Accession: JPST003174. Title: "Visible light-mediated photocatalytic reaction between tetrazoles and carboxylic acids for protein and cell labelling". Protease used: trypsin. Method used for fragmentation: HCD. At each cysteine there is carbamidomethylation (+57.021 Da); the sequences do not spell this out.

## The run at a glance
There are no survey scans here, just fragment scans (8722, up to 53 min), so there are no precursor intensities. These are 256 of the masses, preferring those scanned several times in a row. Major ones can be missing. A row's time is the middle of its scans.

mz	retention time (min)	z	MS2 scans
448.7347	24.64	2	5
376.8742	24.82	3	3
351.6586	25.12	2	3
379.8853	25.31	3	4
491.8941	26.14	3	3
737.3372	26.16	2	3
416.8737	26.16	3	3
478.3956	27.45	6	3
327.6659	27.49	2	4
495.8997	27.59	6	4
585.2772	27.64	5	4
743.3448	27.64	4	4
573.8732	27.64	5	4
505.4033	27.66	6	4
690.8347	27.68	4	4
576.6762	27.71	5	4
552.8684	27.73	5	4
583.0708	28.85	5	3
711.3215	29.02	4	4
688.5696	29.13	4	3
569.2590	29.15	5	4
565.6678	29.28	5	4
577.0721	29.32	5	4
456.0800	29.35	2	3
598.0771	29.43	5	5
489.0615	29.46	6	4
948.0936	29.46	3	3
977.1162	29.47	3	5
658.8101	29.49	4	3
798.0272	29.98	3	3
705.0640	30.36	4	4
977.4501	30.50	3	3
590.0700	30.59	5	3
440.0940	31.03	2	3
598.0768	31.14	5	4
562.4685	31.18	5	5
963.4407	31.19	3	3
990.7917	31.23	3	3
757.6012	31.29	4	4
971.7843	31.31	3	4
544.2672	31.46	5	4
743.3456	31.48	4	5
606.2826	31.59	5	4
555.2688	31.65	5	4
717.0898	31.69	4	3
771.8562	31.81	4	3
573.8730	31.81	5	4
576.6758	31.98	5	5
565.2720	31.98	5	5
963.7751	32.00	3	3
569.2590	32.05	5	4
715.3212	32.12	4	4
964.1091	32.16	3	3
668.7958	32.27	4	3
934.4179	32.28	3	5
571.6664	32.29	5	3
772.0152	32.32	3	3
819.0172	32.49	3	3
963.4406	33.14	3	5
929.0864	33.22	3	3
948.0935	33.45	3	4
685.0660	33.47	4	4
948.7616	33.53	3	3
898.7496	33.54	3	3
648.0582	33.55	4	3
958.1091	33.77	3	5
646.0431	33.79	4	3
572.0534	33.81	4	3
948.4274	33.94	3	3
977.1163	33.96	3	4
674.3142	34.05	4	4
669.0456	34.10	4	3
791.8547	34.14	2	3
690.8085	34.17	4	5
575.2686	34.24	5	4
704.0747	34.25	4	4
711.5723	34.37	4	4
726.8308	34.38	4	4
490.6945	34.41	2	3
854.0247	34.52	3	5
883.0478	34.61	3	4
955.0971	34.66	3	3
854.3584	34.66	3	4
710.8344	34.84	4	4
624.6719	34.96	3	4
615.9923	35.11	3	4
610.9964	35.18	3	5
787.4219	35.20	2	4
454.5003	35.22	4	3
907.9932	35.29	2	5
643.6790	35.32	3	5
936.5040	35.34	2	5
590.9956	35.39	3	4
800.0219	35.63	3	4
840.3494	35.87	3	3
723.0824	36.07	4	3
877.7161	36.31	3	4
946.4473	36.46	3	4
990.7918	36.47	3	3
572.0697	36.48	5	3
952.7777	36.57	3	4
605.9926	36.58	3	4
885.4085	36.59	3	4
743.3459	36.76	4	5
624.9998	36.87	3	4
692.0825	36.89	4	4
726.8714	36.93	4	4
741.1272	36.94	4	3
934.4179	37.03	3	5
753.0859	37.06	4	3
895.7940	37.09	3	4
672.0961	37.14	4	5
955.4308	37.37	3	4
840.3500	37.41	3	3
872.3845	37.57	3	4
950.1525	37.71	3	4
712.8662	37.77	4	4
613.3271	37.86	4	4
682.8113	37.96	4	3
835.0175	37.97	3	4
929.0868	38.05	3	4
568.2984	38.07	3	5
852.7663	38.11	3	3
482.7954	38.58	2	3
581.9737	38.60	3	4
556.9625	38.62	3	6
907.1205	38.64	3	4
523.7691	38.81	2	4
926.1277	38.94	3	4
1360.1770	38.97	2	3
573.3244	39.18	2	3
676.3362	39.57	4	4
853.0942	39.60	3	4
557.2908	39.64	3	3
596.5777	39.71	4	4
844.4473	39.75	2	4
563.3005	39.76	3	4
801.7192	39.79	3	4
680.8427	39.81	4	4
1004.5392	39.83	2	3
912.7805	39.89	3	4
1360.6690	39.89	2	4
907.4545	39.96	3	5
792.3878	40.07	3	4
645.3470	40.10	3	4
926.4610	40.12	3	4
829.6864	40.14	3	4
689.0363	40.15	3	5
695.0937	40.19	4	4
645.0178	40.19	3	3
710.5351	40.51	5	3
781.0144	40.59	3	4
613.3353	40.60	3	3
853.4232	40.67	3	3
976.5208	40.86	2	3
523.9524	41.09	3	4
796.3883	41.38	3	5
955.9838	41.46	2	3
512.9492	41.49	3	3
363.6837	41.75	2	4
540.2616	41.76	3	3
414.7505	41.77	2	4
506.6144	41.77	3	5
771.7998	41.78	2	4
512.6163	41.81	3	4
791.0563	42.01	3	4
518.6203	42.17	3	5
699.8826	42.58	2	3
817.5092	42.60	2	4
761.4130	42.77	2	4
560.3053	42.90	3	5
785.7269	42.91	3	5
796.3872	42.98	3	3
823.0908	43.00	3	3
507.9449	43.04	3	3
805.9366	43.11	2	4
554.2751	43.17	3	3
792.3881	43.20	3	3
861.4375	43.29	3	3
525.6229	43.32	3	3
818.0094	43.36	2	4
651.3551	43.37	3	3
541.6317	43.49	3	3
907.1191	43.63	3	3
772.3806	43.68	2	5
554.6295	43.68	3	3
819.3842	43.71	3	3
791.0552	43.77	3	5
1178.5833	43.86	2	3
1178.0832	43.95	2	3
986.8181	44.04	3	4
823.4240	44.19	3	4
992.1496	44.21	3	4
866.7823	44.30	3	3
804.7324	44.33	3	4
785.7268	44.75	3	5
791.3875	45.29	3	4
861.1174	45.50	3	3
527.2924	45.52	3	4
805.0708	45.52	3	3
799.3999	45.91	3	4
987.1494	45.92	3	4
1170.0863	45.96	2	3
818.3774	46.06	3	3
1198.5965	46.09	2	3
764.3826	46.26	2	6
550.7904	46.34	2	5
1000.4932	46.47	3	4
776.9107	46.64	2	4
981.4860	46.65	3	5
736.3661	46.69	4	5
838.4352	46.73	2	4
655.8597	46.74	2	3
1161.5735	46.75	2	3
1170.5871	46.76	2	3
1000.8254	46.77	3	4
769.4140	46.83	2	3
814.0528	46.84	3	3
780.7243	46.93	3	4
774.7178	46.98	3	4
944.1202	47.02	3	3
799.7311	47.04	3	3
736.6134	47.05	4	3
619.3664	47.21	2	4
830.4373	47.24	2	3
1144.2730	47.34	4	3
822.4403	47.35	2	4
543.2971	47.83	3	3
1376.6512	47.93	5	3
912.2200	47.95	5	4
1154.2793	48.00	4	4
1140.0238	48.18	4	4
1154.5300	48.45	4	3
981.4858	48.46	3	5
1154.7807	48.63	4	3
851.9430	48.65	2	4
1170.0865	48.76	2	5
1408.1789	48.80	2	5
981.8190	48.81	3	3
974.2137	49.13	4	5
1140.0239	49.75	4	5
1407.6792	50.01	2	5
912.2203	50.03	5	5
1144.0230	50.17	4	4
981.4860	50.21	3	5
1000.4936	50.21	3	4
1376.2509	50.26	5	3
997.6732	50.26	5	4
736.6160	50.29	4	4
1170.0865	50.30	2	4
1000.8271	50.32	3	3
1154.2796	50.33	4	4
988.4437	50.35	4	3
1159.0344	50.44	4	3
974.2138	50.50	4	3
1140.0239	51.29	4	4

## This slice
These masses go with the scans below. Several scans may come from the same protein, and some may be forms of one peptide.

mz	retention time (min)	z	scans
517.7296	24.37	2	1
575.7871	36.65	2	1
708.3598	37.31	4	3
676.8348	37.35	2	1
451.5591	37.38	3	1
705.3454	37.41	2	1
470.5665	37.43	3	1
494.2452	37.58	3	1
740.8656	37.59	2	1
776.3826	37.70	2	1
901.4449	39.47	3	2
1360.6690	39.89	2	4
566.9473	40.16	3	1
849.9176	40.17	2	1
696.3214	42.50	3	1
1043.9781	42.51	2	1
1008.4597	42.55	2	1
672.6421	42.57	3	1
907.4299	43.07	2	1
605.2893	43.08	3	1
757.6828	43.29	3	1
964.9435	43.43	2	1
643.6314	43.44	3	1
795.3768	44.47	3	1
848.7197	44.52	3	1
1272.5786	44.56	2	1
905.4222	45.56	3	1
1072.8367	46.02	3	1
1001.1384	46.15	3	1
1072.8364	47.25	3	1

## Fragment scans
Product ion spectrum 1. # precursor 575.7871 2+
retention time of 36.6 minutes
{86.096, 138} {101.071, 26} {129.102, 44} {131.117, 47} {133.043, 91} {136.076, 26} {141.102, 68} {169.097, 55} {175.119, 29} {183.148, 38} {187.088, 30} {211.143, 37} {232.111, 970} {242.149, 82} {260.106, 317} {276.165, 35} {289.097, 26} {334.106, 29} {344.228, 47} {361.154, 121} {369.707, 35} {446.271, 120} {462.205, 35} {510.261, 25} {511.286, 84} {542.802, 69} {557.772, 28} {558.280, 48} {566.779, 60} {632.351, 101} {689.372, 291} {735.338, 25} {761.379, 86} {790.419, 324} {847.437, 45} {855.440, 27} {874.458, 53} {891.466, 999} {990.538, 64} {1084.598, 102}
Candidate sequences: {"CVTTGWGLTR": 0.99}
Peaks accounted for: immonium L/I (86.096), a1 (133.043), y1 (175.119), a2 (232.111), b2 (260.106), y2 (276.165), b3 (361.154), y4 (446.271), b4 (462.205), prec-18(2+) (566.779), y5 (632.351), y6 (689.372), y7 (790.419), y8 (891.466), y9 (990.538)

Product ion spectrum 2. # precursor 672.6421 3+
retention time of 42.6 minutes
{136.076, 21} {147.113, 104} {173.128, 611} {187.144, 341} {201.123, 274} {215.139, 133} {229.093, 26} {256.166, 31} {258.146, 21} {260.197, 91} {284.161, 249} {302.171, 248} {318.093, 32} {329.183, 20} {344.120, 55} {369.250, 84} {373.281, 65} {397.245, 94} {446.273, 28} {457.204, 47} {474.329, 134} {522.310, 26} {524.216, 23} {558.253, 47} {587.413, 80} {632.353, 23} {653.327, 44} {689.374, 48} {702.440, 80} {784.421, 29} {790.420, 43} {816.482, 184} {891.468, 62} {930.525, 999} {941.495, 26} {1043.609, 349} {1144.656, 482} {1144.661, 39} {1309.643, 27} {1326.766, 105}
Compared with scan 1, this peptide measures about 865.34 Da heavier. Recurring here: scan 1's y4, y5, y6, y7 and y8.
Candidate sequences: {"SDDFAAGTTCVTTGWGLTR": 0.90}
Peaks accounted for: b3 (318.093), y4 (446.273), y5 (632.353), y6 (689.374), y7 (790.420), y8 (891.468)

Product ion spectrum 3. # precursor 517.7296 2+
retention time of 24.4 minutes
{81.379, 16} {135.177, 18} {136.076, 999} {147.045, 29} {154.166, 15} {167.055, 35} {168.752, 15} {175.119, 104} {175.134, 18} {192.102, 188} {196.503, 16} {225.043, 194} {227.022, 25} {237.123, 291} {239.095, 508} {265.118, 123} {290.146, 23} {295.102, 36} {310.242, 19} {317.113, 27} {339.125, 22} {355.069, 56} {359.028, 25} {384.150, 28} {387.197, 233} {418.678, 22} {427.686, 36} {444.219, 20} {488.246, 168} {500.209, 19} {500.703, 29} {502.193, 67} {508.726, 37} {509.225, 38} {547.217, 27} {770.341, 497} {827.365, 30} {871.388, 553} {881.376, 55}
Candidate sequences: {"YTN(-17.03)ANTPDR": 0.35, "YTNAN(-17.03)TPDR": 0.35}
These differ only in where the modification sits.
Peaks accounted for, taking the likeliest candidate: immonium Y (136.076), y1 (175.119), a2 (237.123), b2 (265.118), y2 (290.146), internal TN(-17.03)AN (384.150), y3 (387.197), y8-17(2+) (427.686), y4 (488.246), prec-18(2+) (508.726), prec-17(2+) (509.225), b5 (547.217), y7 (770.341), y8 (871.388)

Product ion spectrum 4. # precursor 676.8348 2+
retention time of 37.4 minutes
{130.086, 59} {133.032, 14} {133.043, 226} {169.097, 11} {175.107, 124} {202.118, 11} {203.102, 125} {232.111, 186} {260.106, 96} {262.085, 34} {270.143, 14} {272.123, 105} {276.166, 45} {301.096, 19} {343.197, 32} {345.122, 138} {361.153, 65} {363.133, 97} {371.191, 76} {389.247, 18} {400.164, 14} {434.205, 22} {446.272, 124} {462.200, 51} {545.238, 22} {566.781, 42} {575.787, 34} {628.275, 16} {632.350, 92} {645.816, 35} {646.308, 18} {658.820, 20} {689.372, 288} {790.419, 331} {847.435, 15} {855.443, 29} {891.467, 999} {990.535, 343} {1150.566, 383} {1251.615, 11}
Relative to scan 1, the neutral mass is about 202.10 Da heavier. Shared peaks include scan 1's y2, y4, y5, y6, y7, y8 and y9. Moved by the same mass: that scan's b2 to 462.200 (b4 here).
Candidate sequences: {"TTCVTTGWGLTR": 0.99}
Peaks accounted for: immonium C(cam) (133.043), a2 (175.107), b2 (203.102), internal CV-28 (232.111), internal CV (260.106), internal TC (262.085), y2 (276.166), b3-18 (345.122), internal TCV (361.153), b3 (363.133), y3 (389.247), a4 (434.205), y4 (446.272), b4 (462.200), b5-18 (545.238), y10-18(2+) (566.781), y10(2+) (575.787), y5 (632.350), y6 (689.372), y7 (790.419), y8 (891.467), y9 (990.535), y10 (1150.566), y11 (1251.615)

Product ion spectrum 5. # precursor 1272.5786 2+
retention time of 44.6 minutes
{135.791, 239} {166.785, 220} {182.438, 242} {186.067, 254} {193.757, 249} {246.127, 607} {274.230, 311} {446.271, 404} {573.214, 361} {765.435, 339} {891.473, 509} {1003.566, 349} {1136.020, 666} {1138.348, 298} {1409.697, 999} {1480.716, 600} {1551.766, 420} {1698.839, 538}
Candidate sequences: {"CLPSASDDFAAGTTCVTTGWGLTR": 0.90}
Peaks accounted for: a2 (246.127), y4 (446.271), internal PSASDD (573.214), y8 (891.473), y22(2+) (1136.020), y13 (1409.697), y14 (1480.716), y15 (1551.766), y16 (1698.839)

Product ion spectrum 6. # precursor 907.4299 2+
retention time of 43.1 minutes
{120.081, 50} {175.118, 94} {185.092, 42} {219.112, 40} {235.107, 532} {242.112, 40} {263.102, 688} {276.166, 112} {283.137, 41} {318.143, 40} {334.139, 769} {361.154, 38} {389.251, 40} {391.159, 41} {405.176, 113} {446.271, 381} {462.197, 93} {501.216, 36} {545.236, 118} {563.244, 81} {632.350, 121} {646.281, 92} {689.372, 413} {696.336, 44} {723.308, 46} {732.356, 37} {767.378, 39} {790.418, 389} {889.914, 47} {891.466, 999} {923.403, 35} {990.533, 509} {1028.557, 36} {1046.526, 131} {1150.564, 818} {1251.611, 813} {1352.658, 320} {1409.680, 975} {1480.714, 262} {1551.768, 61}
Against scan 2, this peptide measures about 202.06 Da lighter. Recurring here: scan 2's y4, y5, y6, y7 and y8.
Candidate sequences: {"DFAAGTTCVTTGWGLTR": 0.99}
Peaks accounted for: immonium F (120.081), y1 (175.118), internal FA (219.112), a2 (235.107), b2 (263.102), y2 (276.166), b3 (334.139), internal TCV (361.154), y3 (389.251), b4 (405.176), y4 (446.271), b5 (462.197), b6-18 (545.236), b6 (563.244), y5 (632.350), b7-18 (646.281), y6 (689.372), y13-18(2+) (696.336), y14-17(2+) (732.356), y15-18(2+) (767.378), y7 (790.418), y8 (891.466), y9 (990.533), y10 (1150.564), y11 (1251.611), y12 (1352.658), y13 (1409.680), y14 (1480.714)

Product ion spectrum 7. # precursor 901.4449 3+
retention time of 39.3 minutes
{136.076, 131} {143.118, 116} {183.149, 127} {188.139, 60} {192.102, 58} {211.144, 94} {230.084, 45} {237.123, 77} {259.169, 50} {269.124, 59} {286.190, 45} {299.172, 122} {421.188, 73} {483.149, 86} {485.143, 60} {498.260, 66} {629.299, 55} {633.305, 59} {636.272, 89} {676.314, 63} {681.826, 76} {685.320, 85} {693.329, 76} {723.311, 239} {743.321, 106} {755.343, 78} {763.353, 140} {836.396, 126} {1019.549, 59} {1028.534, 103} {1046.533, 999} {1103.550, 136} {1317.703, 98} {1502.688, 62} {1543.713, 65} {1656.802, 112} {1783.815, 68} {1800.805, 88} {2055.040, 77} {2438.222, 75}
Candidate sequences: {"YTN(-17.03)ANTPDRLQQASLPLLSNTNCK": 0.15, "YTNAN(-17.03)TPDRLQQASLPLLSNTNCK": 0.15}
These differ only in where the modification sits.
Peaks accounted for, taking the likeliest candidate: immonium Y (136.076), internal LP-28 (183.149), internal LP (211.144), a2 (237.123), y3 (421.188), b11(2+) (629.299), b12(2+) (693.329), y6 (723.311), b14-18(2+) (763.353), y7 (836.396), y9 (1046.533), b14 (1543.713), b15 (1656.802), y22 (2438.222)

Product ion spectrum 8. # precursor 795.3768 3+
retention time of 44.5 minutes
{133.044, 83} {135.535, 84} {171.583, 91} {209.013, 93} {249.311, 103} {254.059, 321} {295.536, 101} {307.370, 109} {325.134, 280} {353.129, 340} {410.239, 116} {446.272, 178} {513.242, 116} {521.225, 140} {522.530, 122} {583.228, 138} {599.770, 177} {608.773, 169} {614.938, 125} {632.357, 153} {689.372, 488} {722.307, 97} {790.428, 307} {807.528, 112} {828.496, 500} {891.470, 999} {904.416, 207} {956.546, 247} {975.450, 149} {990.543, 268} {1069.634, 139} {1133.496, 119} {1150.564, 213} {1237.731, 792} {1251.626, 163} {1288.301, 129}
Compared with scan 2, this peptide measures about 368.20 Da heavier. Recurring here: scan 2's y4, y5, y6, y7 and y8.
Candidate sequences: {"LPSASDDFAAGTTCVTTGWGLTR": 0.90}
Peaks accounted for: immonium C(cam) (133.044), y4 (446.272), y5 (632.357), y6 (689.372), y7 (790.428), y8 (891.470), b9 (904.416), b10 (975.450), y9 (990.543), b12 (1133.496), y10 (1150.564), y11 (1251.626)

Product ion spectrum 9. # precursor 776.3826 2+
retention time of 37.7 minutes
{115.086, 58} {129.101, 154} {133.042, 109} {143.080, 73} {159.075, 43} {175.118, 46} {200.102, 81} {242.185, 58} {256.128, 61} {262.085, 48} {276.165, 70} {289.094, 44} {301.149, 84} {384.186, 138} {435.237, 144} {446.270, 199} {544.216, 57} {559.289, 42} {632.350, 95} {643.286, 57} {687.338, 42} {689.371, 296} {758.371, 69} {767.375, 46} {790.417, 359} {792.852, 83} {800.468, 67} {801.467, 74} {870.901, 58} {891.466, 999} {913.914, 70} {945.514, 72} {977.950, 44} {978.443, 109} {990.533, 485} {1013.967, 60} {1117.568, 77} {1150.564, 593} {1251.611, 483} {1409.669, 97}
Relative to scan 4, this peptide measures about 199.10 Da heavier. Recurring here: scan 4's y4, y5, y6, y7, y8, y9, y10 and y11.
Candidate sequences: {"AAGTTCVTTGWGLTR": 0.99}
Peaks accounted for: a2 (115.086), immonium C(cam) (133.042), b2 (143.080), internal GT (159.075), y1 (175.118), b3 (200.102), internal TC (262.085), y2 (276.165), b4 (301.149), b5-18 (384.186), y4 (446.270), b6-18 (544.216), y5 (632.350), b7-18 (643.286), y6 (689.371), prec-18(2+) (767.375), y7 (790.417), y8 (891.466), y9 (990.533), y10 (1150.564), y11 (1251.611), y13 (1409.669)

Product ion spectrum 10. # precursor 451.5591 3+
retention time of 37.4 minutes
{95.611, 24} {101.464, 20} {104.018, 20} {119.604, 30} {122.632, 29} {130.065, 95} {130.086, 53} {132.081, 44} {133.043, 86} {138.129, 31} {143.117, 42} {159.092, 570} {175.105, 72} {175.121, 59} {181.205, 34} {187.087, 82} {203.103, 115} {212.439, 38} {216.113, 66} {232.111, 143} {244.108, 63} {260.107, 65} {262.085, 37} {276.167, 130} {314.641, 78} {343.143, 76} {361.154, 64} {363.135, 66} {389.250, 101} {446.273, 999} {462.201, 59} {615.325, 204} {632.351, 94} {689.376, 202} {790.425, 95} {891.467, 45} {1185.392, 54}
Same neutral mass as scan 4, at another charge and at about the same time. Shared peaks include that scan's b4, y2, y3, y4, y5, y6, y7 and y8.
Candidate sequences: {"TTCVTTGWGLTR": 0.99}
Peaks accounted for: immonium C(cam) (133.043), immonium W (159.092), a2 (175.105), y1 (175.121), b2 (203.103), internal GW-28 (216.113), internal CV-28 (232.111), internal GW (244.108), internal CV (260.107), internal TC (262.085), y2 (276.167), internal TCV-18 (343.143), internal TCV (361.154), b3 (363.135), y3 (389.250), y4 (446.273), b4 (462.201), y5-17 (615.325), y5 (632.351), y6 (689.376), y7 (790.425), y8 (891.467)

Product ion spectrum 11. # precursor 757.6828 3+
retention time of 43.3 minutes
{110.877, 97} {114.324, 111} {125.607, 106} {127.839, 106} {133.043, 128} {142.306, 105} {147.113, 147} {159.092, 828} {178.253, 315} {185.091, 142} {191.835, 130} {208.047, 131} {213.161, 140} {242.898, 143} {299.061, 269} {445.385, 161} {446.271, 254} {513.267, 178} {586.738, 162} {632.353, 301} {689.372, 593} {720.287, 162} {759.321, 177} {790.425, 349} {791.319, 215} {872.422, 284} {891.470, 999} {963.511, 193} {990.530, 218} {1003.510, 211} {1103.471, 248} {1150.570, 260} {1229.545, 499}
Against scan 8, the neutral mass is about 113.08 Da lighter. Recurring here: that scan's y4, y5, y6, y7, y8, y9 and y10. Shifted by that mass: that scan's b9 to 791.319 (b8 here).
Candidate sequences: {"PSASDDFAAGTTCVTTGWGLTR": 0.90}
Peaks accounted for: immonium C(cam) (133.043), immonium W (159.092), b2 (185.091), y4 (446.271), y5 (632.353), y6 (689.372), b7 (720.287), y7 (790.425), b8 (791.319), y8 (891.470), y9 (990.530), b12-18 (1103.471), y10 (1150.570)

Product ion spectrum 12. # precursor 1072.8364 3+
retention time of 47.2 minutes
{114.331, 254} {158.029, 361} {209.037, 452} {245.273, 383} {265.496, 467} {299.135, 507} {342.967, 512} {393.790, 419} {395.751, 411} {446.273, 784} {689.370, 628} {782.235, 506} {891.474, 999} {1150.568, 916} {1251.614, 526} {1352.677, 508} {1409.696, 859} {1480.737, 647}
Relative to scan 5, the neutral mass is about 672.34 Da heavier. The peaks in common include that scan's y4, y8, y13 and y14.
Candidate sequences: {"SQTVSAVCLPSASDDFAAGTTCVTTGWGLTR": 0.90}
Peaks accounted for: b3-18 (299.135), y4 (446.273), y6 (689.370), y8 (891.474), y10 (1150.568), y11 (1251.614), y12 (1352.677), y13 (1409.696), y14 (1480.737)

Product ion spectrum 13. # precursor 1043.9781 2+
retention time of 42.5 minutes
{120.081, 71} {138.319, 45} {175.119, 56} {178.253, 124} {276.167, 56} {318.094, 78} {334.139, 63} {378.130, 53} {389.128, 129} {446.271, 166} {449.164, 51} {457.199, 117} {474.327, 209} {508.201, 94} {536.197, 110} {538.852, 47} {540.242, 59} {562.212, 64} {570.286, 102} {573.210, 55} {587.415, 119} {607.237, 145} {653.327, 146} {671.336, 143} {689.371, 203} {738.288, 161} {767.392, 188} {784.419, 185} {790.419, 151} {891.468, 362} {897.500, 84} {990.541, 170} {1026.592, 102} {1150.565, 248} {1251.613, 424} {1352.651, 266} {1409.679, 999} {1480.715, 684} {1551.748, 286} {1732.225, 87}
Against scan 2, this peptide measures about 71.04 Da heavier. Recurring here: scan 2's y4, y6, y7 and y8. Moved by the same mass: scan 2's b3 to 389.128 (b4 here).
Candidate sequences: {"ASDDFAAGTTCVTTGWGLTR": 0.99}
Peaks accounted for: immonium F (120.081), y1 (175.119), y2 (276.167), internal SDD (318.094), internal DFA (334.139), internal DDF (378.130), b4 (389.128), y4 (446.271), internal DDFA (449.164), a5 (508.201), b5 (536.197), b6 (607.237), y6 (689.371), y7 (790.419), y8 (891.468), y9 (990.541), y10 (1150.565), y11 (1251.613), y12 (1352.651), y13 (1409.679), y14 (1480.715), y15 (1551.748)

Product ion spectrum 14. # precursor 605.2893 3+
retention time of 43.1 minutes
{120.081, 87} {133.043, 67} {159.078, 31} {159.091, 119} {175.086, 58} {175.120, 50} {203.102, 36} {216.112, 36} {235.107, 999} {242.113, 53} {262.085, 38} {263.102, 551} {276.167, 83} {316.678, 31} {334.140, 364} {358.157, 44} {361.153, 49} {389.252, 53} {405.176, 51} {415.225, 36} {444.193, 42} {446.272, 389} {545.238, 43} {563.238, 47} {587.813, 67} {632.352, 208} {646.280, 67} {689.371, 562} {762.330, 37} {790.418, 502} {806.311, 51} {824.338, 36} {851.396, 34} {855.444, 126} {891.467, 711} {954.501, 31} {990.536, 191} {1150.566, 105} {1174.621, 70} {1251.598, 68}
Same neutral mass as scan 6, at another charge and at about the same time. The peaks in common include scan 6's y4, y5, y6, y7, y8, y9, y10 and y11.
Candidate sequences: {"DFAAGTTCVTTGWGLTR": 0.99}
Peaks accounted for: immonium F (120.081), immonium C(cam) (133.043), internal GT (159.078), immonium W (159.091), y1 (175.120), internal TT (203.102), a2 (235.107), internal TC (262.085), b2 (263.102), y2 (276.167), y5(2+) (316.678), b3 (334.140), internal TCV (361.153), y3 (389.252), b4 (405.176), b5-18 (444.193), y4 (446.272), b6-18 (545.238), b6 (563.238), y5 (632.352), b7-18 (646.280), y6 (689.371), y7 (790.418), b8-18 (806.311), y8 (891.467), y9 (990.536), y10 (1150.566), y11 (1251.598)

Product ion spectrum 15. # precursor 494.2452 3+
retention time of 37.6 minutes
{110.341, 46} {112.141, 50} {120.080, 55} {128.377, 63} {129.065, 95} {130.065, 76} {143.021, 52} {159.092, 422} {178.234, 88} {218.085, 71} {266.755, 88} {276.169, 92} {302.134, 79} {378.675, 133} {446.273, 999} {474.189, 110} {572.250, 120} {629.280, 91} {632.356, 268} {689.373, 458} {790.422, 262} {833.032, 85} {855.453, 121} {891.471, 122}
Relative to scan 9, the neutral mass is about 71.04 Da lighter. Recurring here: scan 9's y2, y4, y5, y6, y7 and y8. Shifted by that mass: that scan's b3 to 129.065 (b2 here).
Candidate sequences: {"AGTTCVTTGWGLTR": 0.99}
Peaks accounted for: b2 (129.065), immonium W (159.092), y2 (276.169), y4 (446.273), b6-18 (572.250), y5 (632.356), y6 (689.373), y7 (790.422), y8 (891.471)

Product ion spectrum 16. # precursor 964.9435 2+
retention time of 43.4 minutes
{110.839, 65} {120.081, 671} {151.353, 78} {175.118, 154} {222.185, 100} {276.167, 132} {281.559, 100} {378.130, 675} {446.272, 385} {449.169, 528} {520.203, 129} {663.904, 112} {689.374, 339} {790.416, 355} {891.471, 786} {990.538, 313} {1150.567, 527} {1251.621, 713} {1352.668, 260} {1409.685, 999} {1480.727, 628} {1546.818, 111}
Against scan 2, the neutral mass is about 87.03 Da lighter. The peaks in common include scan 2's y4, y6, y7 and y8.
Candidate sequences: {"DDFAAGTTCVTTGWGLTR": 0.99}
Peaks accounted for: immonium F (120.081), y1 (175.118), y2 (276.167), b3 (378.130), y4 (446.272), b4 (449.169), b5 (520.203), y6 (689.374), y7 (790.416), y8 (891.471), y9 (990.538), y10 (1150.567), y11 (1251.621), y12 (1352.668), y13 (1409.685), y14 (1480.727)

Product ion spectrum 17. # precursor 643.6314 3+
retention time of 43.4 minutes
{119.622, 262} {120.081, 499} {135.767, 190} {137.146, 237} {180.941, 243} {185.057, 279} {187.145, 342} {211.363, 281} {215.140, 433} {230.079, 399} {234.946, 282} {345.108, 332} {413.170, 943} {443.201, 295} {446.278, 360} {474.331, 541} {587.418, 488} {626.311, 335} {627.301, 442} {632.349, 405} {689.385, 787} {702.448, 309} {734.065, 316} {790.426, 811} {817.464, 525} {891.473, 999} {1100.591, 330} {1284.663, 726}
The same neutral mass as scan 16, at another charge and at about the same time. Recurring here: that scan's y4, y6, y7 and y8.
Candidate sequences: {"DDFAAGTTCVTTGWGLTR": 0.90}
Peaks accounted for: immonium F (120.081), y4 (446.278), y11(2+) (626.311), y5 (632.349), y6 (689.385), y7 (790.426), y8 (891.473)

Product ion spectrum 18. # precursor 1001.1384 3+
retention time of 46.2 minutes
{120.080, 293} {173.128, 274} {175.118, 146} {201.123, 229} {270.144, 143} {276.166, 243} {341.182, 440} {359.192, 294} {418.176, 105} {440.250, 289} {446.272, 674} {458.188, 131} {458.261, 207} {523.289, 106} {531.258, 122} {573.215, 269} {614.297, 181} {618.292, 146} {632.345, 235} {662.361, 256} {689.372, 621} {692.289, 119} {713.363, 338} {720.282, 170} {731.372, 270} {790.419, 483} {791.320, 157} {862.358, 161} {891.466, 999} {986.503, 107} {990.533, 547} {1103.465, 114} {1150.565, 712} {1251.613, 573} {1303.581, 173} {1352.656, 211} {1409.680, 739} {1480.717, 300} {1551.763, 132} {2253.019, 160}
Relative to scan 12, this peptide measures about 215.09 Da lighter. Recurring here: scan 12's y4, y6, y8, y10, y11, y12, y13 and y14.
Candidate sequences: {"TVSAVCLPSASDDFAAGTTCVTTGWGLTR": 0.99}
Peaks accounted for: immonium F (120.080), a2 (173.128), y1 (175.118), b2 (201.123), b3-18 (270.144), y2 (276.166), b4-18 (341.182), b4 (359.192), internal SAVC (418.176), b5-18 (440.250), y4 (446.272), internal PSASD (458.188), b5 (458.261), internal PSASDD (573.215), b6 (618.292), y5 (632.345), y6 (689.372), b7-18 (713.363), b7 (731.372), y7 (790.419), y8 (891.466), b10 (986.503), y9 (990.533), y10 (1150.565), y11 (1251.613), b13 (1303.581), y12 (1352.656), y13 (1409.680), y14 (1480.717), y15 (1551.763), y22-18 (2253.019)

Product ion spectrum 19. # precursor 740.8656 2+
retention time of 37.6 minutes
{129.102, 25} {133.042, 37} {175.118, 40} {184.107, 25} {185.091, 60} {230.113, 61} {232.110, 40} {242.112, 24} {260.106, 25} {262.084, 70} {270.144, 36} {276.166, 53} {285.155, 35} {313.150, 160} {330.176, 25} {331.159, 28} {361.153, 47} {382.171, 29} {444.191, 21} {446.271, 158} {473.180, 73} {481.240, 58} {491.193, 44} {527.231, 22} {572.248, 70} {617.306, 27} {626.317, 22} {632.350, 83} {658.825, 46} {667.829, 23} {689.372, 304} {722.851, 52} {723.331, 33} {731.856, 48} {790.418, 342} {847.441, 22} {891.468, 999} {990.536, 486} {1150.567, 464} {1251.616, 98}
The same neutral mass as scan 15, at another charge and at about the same time. The peaks in common include that scan's y2, y4, y5, y6, y7 and y8.
Candidate sequences: {"AGTTCVTTGWGLTR": 0.99}
Peaks accounted for: immonium C(cam) (133.042), y1 (175.118), b3 (230.113), internal CV-28 (232.110), internal CV (260.106), internal TC (262.084), y2 (276.166), b4-18 (313.150), b4 (331.159), internal TCV (361.153), y4 (446.271), b5-18 (473.180), b5 (491.193), b6-18 (572.248), y11-18(2+) (617.306), y11(2+) (626.317), y5 (632.350), y12-18(2+) (667.829), y6 (689.372), prec-18(2+) (731.856), y7 (790.418), y8 (891.468), y9 (990.536), y10 (1150.567), y11 (1251.616)

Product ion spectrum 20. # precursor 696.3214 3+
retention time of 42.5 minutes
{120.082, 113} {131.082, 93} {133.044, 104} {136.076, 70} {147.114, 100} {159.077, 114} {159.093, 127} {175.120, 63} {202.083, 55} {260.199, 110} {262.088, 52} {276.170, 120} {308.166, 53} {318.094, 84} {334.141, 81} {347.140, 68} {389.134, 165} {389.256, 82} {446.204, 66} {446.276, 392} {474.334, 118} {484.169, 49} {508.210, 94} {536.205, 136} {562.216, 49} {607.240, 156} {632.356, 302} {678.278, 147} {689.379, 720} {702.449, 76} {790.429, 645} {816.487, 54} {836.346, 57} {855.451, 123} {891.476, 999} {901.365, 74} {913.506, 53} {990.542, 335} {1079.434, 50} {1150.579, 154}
The same neutral mass as scan 13, in a different charge state and at about the same time. Recurring here: scan 13's y1, y2, y4, y6, y7, y8, y9 and y10.
Candidate sequences: {"ASDDFAAGTTCVTTGWGLTR": 0.99}
Peaks accounted for: immonium F (120.082), a2 (131.082), immonium C(cam) (133.044), b2 (159.077), immonium W (159.093), y1 (175.120), internal TC (262.088), y2 (276.170), y5-17(2+) (308.166), internal SDD (318.094), internal DFA (334.141), b4 (389.134), y3 (389.256), internal TTGW (446.204), y4 (446.276), a5 (508.210), b5 (536.205), b6 (607.240), y5 (632.356), b7 (678.278), y6 (689.379), y7 (790.429), b9 (836.346), y8 (891.476), y9 (990.542), y10 (1150.579)

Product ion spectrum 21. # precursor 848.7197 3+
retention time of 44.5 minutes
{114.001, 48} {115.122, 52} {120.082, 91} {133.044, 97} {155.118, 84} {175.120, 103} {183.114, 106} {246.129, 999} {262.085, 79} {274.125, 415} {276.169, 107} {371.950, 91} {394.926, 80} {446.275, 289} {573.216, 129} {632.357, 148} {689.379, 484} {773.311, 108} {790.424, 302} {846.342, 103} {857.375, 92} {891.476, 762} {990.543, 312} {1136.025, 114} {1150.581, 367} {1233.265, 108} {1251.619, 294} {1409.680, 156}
Same neutral mass as scan 5, at another charge and at about the same time. The peaks in common include that scan's y4, y8, y13 and y22(2+).
Candidate sequences: {"CLPSASDDFAAGTTCVTTGWGLTR": 0.99}
Peaks accounted for: immonium F (120.082), a1 (133.044), y1 (175.120), a2 (246.129), internal TC (262.085), b2 (274.125), y2 (276.169), y4 (446.275), internal PSASDD (573.216), y5 (632.357), y6 (689.379), y7 (790.424), b8 (846.342), y8 (891.476), y9 (990.543), y22(2+) (1136.025), y10 (1150.581), y11 (1251.619), y13 (1409.680)

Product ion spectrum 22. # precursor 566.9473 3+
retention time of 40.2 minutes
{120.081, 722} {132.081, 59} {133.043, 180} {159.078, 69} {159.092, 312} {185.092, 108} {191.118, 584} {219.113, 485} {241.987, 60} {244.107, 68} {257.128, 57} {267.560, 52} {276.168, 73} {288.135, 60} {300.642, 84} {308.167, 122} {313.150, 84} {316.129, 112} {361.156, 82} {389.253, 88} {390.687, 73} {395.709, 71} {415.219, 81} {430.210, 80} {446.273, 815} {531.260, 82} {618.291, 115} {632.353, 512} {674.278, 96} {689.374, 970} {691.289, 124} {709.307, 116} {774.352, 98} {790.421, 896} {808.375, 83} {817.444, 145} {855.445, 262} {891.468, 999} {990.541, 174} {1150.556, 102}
Compared with scan 6, the neutral mass is about 115.03 Da lighter. The peaks in common include scan 6's y3, y4, y5, y6, y7, y8, y9 and y10. Shifted by that mass: scan 6's b3 to 219.113 (b2 here).
Candidate sequences: {"FAAGTTCVTTGWGLTR": 0.99}
Peaks accounted for: immonium F (120.081), immonium C(cam) (133.043), internal GT (159.078), immonium W (159.092), a2 (191.118), b2 (219.113), internal GW (244.107), y2 (276.168), y5-17(2+) (308.167), internal TCV (361.156), y3 (389.253), y7(2+) (395.709), b5-18 (430.210), y4 (446.273), b6-18 (531.260), y5 (632.353), y6 (689.374), b7-18 (691.289), b7 (709.307), y7 (790.421), b8 (808.375), y8 (891.468), y9 (990.541), y10 (1150.556)

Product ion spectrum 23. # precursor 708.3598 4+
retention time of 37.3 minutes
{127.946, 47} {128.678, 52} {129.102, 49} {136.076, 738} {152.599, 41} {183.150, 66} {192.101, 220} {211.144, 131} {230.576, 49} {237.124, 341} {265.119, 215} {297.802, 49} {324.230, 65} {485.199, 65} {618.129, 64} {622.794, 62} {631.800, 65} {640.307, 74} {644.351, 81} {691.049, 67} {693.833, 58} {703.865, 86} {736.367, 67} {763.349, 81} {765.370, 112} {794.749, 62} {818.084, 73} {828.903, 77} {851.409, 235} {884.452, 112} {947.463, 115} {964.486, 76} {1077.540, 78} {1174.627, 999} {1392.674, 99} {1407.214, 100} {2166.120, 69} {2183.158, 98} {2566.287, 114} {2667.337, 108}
Candidate sequences: {"YTN(-17.03)ANTPDRLQQASLPLLSNTNCKK": 0.20, "YTNAN(-17.03)TPDRLQQASLPLLSNTNCKK": 0.20}
These differ only in where the modification sits.
Peaks accounted for, taking the likeliest candidate: y1-18 (129.102), immonium Y (136.076), internal LP-28 (183.150), internal LP (211.144), a2 (237.124), b2 (265.119), internal LPL (324.230), y11(2+) (644.351), prec-18(4+) (703.865), b14-18(2+) (763.349), b15(2+) (828.903), y7 (851.409), y8-17 (947.463), y8 (964.486), y10 (1174.627), y19-17 (2166.120), y19 (2183.158), y23 (2566.287), y24 (2667.337)

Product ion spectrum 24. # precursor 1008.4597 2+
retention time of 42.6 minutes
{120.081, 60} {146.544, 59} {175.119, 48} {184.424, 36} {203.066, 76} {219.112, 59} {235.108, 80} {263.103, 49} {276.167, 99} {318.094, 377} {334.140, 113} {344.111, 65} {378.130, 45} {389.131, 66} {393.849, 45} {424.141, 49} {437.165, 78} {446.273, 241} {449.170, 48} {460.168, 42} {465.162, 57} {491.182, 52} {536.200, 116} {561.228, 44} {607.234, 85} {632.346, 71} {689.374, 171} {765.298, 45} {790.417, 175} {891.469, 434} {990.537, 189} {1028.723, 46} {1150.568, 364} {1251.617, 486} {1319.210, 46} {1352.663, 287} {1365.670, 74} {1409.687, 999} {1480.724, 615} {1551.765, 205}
Same neutral mass as scan 2, in a different charge state and at about the same time. Shared peaks include that scan's b3, y4, y5, y6, y7 and y8.
Candidate sequences: {"SDDFAAGTTCVTTGWGLTR": 0.99}
Peaks accounted for: immonium F (120.081), y1 (175.119), b2 (203.066), internal FA (219.112), internal DF-28 (235.108), internal DF (263.103), y2 (276.167), b3 (318.094), internal DFA (334.140), internal DDF (378.130), a4 (437.165), y4 (446.273), internal DDFA (449.170), b4 (465.162), b5 (536.200), b6 (607.234), y5 (632.346), y6 (689.374), b8 (765.298), y7 (790.417), y8 (891.469), y9 (990.537), y10 (1150.568), y11 (1251.617), y12 (1352.663), y13 (1409.687), y14 (1480.724), y15 (1551.765)

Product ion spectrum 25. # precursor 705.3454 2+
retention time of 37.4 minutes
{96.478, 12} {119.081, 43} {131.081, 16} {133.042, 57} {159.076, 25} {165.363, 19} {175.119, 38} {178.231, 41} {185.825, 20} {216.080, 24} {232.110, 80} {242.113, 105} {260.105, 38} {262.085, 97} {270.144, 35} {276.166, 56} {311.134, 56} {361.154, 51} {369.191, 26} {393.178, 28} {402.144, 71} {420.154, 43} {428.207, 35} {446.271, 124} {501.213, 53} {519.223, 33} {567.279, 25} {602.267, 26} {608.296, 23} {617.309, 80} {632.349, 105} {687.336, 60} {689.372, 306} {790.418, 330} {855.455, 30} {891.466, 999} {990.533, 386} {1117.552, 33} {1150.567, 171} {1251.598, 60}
Against scan 10, the neutral mass is about 57.02 Da heavier. Shared peaks include that scan's y1, y2, y4, y5, y6, y7 and y8. Moved by the same mass: scan 10's b3 to 420.154 (b4 here), b4 to 519.223 (b5 here).
Candidate sequences: {"GTTCVTTGWGLTR": 0.99}
Peaks accounted for: a2 (131.081), immonium C(cam) (133.042), b2 (159.076), y1 (175.119), internal CV-28 (232.110), b3-18 (242.113), internal CV (260.105), internal TC (262.085), y2 (276.166), internal TCV (361.154), b4-18 (402.144), b4 (420.154), y4 (446.271), b5-18 (501.213), b5 (519.223), y10-17(2+) (567.279), y11-18(2+) (617.309), y5 (632.349), y6 (689.372), y7 (790.418), y8 (891.466), y9 (990.533), y10 (1150.567)

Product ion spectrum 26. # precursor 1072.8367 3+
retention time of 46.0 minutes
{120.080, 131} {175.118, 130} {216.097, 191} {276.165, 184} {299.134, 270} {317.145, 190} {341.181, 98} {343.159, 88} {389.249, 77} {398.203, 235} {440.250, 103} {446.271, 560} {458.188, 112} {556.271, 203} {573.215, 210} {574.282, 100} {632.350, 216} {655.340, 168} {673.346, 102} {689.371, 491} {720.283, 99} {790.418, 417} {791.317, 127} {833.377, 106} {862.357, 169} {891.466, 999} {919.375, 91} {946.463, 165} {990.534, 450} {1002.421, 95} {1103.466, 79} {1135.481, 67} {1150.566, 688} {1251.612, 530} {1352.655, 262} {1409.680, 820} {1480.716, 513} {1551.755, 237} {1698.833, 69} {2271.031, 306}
The same precursor as scan 12. The peaks in common include that scan's y4, y6, y8, y10, y11, y12, y13 and y14.
Candidate sequences: {"SQTVSAVCLPSASDDFAAGTTCVTTGWGLTR": 0.99}
Peaks accounted for: immonium F (120.080), y1 (175.118), b2 (216.097), y2 (276.165), b3-18 (299.134), b3 (317.145), internal PSAS (343.159), y3 (389.249), b4-18 (398.203), y4 (446.271), internal PSASD (458.188), b6-18 (556.271), internal PSASDD (573.215), b6 (574.282), y5 (632.350), b7-18 (655.340), b7 (673.346), y6 (689.371), y7 (790.418), b8 (833.377), y8 (891.466), b9 (946.463), y9 (990.534), y10 (1150.566), y11 (1251.612), y12 (1352.655), y13 (1409.680), y14 (1480.716), y15 (1551.755), y16 (1698.833), y22 (2271.031)

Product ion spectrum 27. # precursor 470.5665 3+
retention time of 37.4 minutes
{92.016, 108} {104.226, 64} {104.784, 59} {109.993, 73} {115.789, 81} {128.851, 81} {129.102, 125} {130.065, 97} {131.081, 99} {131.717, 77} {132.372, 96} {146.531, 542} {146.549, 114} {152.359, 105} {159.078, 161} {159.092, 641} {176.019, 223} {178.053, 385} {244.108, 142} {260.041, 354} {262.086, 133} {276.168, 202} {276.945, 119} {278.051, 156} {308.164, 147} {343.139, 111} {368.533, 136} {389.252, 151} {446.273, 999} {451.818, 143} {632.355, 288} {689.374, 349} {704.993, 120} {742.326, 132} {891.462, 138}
The same neutral mass as scan 25, at another charge and at about the same time. The peaks in common include that scan's b2, y2, y4, y5 and y6.
Candidate sequences: {"GTTCVTTGWGLTR": 0.99}
Peaks accounted for: a2 (131.081), b2 (159.078), immonium W (159.092), internal GW (244.108), internal TC (262.086), y2 (276.168), y5-17(2+) (308.164), y3 (389.252), y4 (446.273), y5 (632.355), y6 (689.374)

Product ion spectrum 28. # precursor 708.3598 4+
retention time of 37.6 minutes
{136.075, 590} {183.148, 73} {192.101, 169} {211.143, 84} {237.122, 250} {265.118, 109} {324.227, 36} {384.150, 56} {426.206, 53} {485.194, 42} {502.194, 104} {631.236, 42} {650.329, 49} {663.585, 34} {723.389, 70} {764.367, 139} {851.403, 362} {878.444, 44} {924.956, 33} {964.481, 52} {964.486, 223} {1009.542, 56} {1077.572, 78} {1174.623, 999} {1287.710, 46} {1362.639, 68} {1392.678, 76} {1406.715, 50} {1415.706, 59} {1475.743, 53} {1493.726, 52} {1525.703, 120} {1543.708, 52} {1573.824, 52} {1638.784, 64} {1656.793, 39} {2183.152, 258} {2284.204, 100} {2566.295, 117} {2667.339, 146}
Candidate sequences: {"YTN(-17.03)ANTPDRLQQASLPLLSNTNCKK": 0.35, "YTNAN(-17.03)TPDRLQQASLPLLSNTNCKK": 0.35}
These differ only in where the modification sits.
Peaks accounted for, taking the likeliest candidate: immonium Y (136.075), internal LP-28 (183.148), internal LP (211.143), a2 (237.122), b2 (265.118), internal LPL (324.227), internal TN(-17.03)AN (384.150), y7(2+) (426.206), b6-17 (631.236), y5 (650.329), y13(2+) (723.389), y6 (764.367), y7 (851.403), b17-18(2+) (924.956), y8 (964.486), y9 (1077.572), y10 (1174.623), y11 (1287.710), prec(2+) (1415.706), b14-18 (1525.703), b14 (1543.708), y14 (1573.824), b15-18 (1638.784), b15 (1656.793), y19 (2183.152), y20 (2284.204), y23 (2566.295), y24 (2667.339)

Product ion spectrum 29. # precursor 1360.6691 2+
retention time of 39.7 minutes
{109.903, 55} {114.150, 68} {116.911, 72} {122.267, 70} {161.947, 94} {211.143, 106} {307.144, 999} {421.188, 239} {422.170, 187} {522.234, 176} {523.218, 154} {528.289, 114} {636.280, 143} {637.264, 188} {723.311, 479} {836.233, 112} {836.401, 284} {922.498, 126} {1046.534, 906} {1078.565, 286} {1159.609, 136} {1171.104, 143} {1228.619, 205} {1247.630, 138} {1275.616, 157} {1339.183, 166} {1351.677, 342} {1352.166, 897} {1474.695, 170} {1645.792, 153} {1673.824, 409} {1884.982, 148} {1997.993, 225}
Candidate sequences: {"YTN(+0.98)ANTPDRLQQASLPLLSNTNCK": 0.80, "YTNAN(+0.98)TPDRLQQASLPLLSNTNCK": 0.15}
These differ only in where the modification sits.
Peaks accounted for, taking the likeliest candidate: internal LP (211.143), y2 (307.144), y3 (421.188), y4 (522.234), y5 (636.280), y6 (723.311), y7 (836.401), y9 (1046.534), y19(2+) (1078.565), y10 (1159.609), y21(2+) (1171.104), y22(2+) (1228.619), prec-18(2+) (1351.677), prec-17(2+) (1352.166), b13 (1474.695)

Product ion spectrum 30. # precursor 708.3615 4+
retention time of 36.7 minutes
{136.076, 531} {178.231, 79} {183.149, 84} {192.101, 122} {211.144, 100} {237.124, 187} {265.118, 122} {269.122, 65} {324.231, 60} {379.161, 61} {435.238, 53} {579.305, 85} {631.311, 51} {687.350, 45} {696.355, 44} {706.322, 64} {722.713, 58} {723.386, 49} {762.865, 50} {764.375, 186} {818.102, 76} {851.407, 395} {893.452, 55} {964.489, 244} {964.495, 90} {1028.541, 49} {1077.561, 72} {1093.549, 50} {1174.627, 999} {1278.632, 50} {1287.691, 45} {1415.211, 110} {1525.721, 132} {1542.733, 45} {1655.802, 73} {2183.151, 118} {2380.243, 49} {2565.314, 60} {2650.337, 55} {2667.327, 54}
Candidate sequences: {"YTNAN(-17.03)TPDRLQQASLPLLSNTNCKK": 0.55, "YTN(-17.03)ANTPDRLQQASLPLLSNTNCKK": 0.10}
These differ only in where the modification sits.
Peaks accounted for, taking the likeliest candidate: immonium Y (136.076), internal LP-28 (183.149), internal LP (211.144), a2 (237.124), b2 (265.118), internal LPL (324.231), b3 (379.161), y3 (435.238), y10-17(2+) (579.305), y13(2+) (723.386), y6 (764.375), y22(3+) (818.102), y7 (851.407), y8 (964.489), y9 (1077.561), y10 (1174.627), b23(2+) (1278.632), y11 (1287.691), b14-18 (1525.721), y19 (2183.151), y24-17 (2650.337), y24 (2667.327)

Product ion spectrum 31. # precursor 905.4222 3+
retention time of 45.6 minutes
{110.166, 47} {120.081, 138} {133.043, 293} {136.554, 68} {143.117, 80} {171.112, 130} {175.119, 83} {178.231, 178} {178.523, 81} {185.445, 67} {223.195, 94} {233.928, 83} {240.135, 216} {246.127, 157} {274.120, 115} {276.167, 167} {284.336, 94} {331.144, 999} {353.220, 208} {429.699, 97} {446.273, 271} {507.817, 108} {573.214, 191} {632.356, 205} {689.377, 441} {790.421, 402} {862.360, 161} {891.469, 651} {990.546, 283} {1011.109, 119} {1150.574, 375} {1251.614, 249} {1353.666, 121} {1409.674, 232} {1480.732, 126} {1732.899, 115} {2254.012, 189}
Compared with scan 5, the neutral mass is about 170.10 Da heavier. The peaks in common include scan 5's y4, y8, y13 and y14.
Candidate sequences: {"AVCLPSASDDFAAGTTCVTTGWGLTR": 0.99}
Peaks accounted for: immonium F (120.081), immonium C(cam) (133.043), a2 (143.117), b2 (171.112), y1 (175.119), internal CL-28 (246.127), internal CL (274.120), y2 (276.167), b3 (331.144), y4 (446.273), internal PSASDD (573.214), y5 (632.356), y6 (689.377), y7 (790.421), y8 (891.469), y9 (990.546), y10 (1150.574), y11 (1251.614), y13 (1409.674), y14 (1480.732), y22-17 (2254.012)

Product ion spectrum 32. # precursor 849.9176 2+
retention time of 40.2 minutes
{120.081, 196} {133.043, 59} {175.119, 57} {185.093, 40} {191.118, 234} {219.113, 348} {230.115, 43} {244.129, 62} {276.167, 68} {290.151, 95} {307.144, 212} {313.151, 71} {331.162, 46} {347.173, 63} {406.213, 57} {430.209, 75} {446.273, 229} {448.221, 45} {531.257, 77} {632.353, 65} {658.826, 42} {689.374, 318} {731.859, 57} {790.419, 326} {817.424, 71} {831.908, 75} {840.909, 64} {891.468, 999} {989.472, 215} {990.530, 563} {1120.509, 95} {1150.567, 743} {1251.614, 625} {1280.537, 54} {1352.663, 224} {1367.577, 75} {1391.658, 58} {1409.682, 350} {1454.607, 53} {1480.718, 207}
Same neutral mass as scan 22, in a different charge state and at about the same time. The peaks in common include scan 22's y2, y4, y5, y6, y7, y8, y9 and y10.
Candidate sequences: {"FAAGTTCVTTGWGLTR": 0.99}
Peaks accounted for: immonium F (120.081), immonium C(cam) (133.043), y1 (175.119), a2 (191.118), b2 (219.113), internal AGT (230.115), y2 (276.167), b3 (290.151), internal AGTT (331.162), b4 (347.173), b5-18 (430.209), y4 (446.273), b5 (448.221), b6-18 (531.257), y5 (632.353), y6 (689.374), y14-18(2+) (731.859), y7 (790.419), prec-18(2+) (840.909), y8 (891.468), y9 (990.530), y10 (1150.567), y11 (1251.614), y12 (1352.663), y13 (1409.682), y14 (1480.718)

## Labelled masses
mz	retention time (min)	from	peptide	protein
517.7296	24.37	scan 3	YTN(-17.03)ANTPDR (only a guess)	Chymotrypsinogen A (P00766), if the peptide is right
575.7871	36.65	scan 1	CVTTGWGLTR	Chymotrypsinogen A (P00766)
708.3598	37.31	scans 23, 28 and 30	YTNAN(-17.03)TPDRLQQASLPLLSNTNCKK (uncertain)	Chymotrypsinogen A (P00766), if the peptide is right
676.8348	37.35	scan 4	TTCVTTGWGLTR	Chymotrypsinogen A (P00766)
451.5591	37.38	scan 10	TTCVTTGWGLTR	Chymotrypsinogen A (P00766)
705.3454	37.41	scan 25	GTTCVTTGWGLTR	Chymotrypsinogen A (P00766)
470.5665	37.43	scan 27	GTTCVTTGWGLTR	Chymotrypsinogen A (P00766)
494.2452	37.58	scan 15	AGTTCVTTGWGLTR	Chymotrypsinogen A (P00766)
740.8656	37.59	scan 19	AGTTCVTTGWGLTR	Chymotrypsinogen A (P00766)
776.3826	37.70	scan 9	AAGTTCVTTGWGLTR	Chymotrypsinogen A (P00766)
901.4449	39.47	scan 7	YTN(-17.03)ANTPDRLQQASLPLLSNTNCK (only a guess)	Chymotrypsinogen A (P00766), if the peptide is right
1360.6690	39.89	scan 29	YTN(+0.98)ANTPDRLQQASLPLLSNTNCK (site uncertain)	Chymotrypsinogen A (P00766)
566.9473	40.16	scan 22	FAAGTTCVTTGWGLTR	Chymotrypsinogen A (P00766)
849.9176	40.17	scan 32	FAAGTTCVTTGWGLTR	Chymotrypsinogen A (P00766)
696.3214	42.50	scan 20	ASDDFAAGTTCVTTGWGLTR	Chymotrypsinogen A (P00766)
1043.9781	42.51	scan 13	ASDDFAAGTTCVTTGWGLTR	Chymotrypsinogen A (P00766)
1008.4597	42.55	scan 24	SDDFAAGTTCVTTGWGLTR	Chymotrypsinogen A (P00766)
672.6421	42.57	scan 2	SDDFAAGTTCVTTGWGLTR	Chymotrypsinogen A (P00766)
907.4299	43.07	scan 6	DFAAGTTCVTTGWGLTR	Chymotrypsinogen A (P00766)
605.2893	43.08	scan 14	DFAAGTTCVTTGWGLTR	Chymotrypsinogen A (P00766)
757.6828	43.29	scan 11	PSASDDFAAGTTCVTTGWGLTR	Chymotrypsinogen A (P00766)
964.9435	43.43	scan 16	DDFAAGTTCVTTGWGLTR	Chymotrypsinogen A (P00766)
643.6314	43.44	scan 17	DDFAAGTTCVTTGWGLTR	Chymotrypsinogen A (P00766)
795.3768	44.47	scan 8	LPSASDDFAAGTTCVTTGWGLTR	Chymotrypsinogen A (P00766)
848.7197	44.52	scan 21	CLPSASDDFAAGTTCVTTGWGLTR	Chymotrypsinogen A (P00766)
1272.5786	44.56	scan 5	CLPSASDDFAAGTTCVTTGWGLTR	Chymotrypsinogen A (P00766)
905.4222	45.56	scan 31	AVCLPSASDDFAAGTTCVTTGWGLTR	Chymotrypsinogen A (P00766)
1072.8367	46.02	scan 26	SQTVSAVCLPSASDDFAAGTTCVTTGWGLTR	Chymotrypsinogen A (P00766)
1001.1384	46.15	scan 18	TVSAVCLPSASDDFAAGTTCVTTGWGLTR	Chymotrypsinogen A (P00766)
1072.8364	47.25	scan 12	SQTVSAVCLPSASDDFAAGTTCVTTGWGLTR	Chymotrypsinogen A (P00766)

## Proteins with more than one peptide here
- Scans 1, 2, 4, 5, 6, 8, 9, 10, 11, 12, 13, 14, 15, 16, 17, 18, 19, 20, 21, 22, 24, 25, 26, 27, 29, 31 and 32: 17 peptides of Chymotrypsinogen A (P00766, Bos taurus). These scans cover residues 115-169 of its 245 residues. Scans 3, 7, 23, 28 and 30 may belong here too.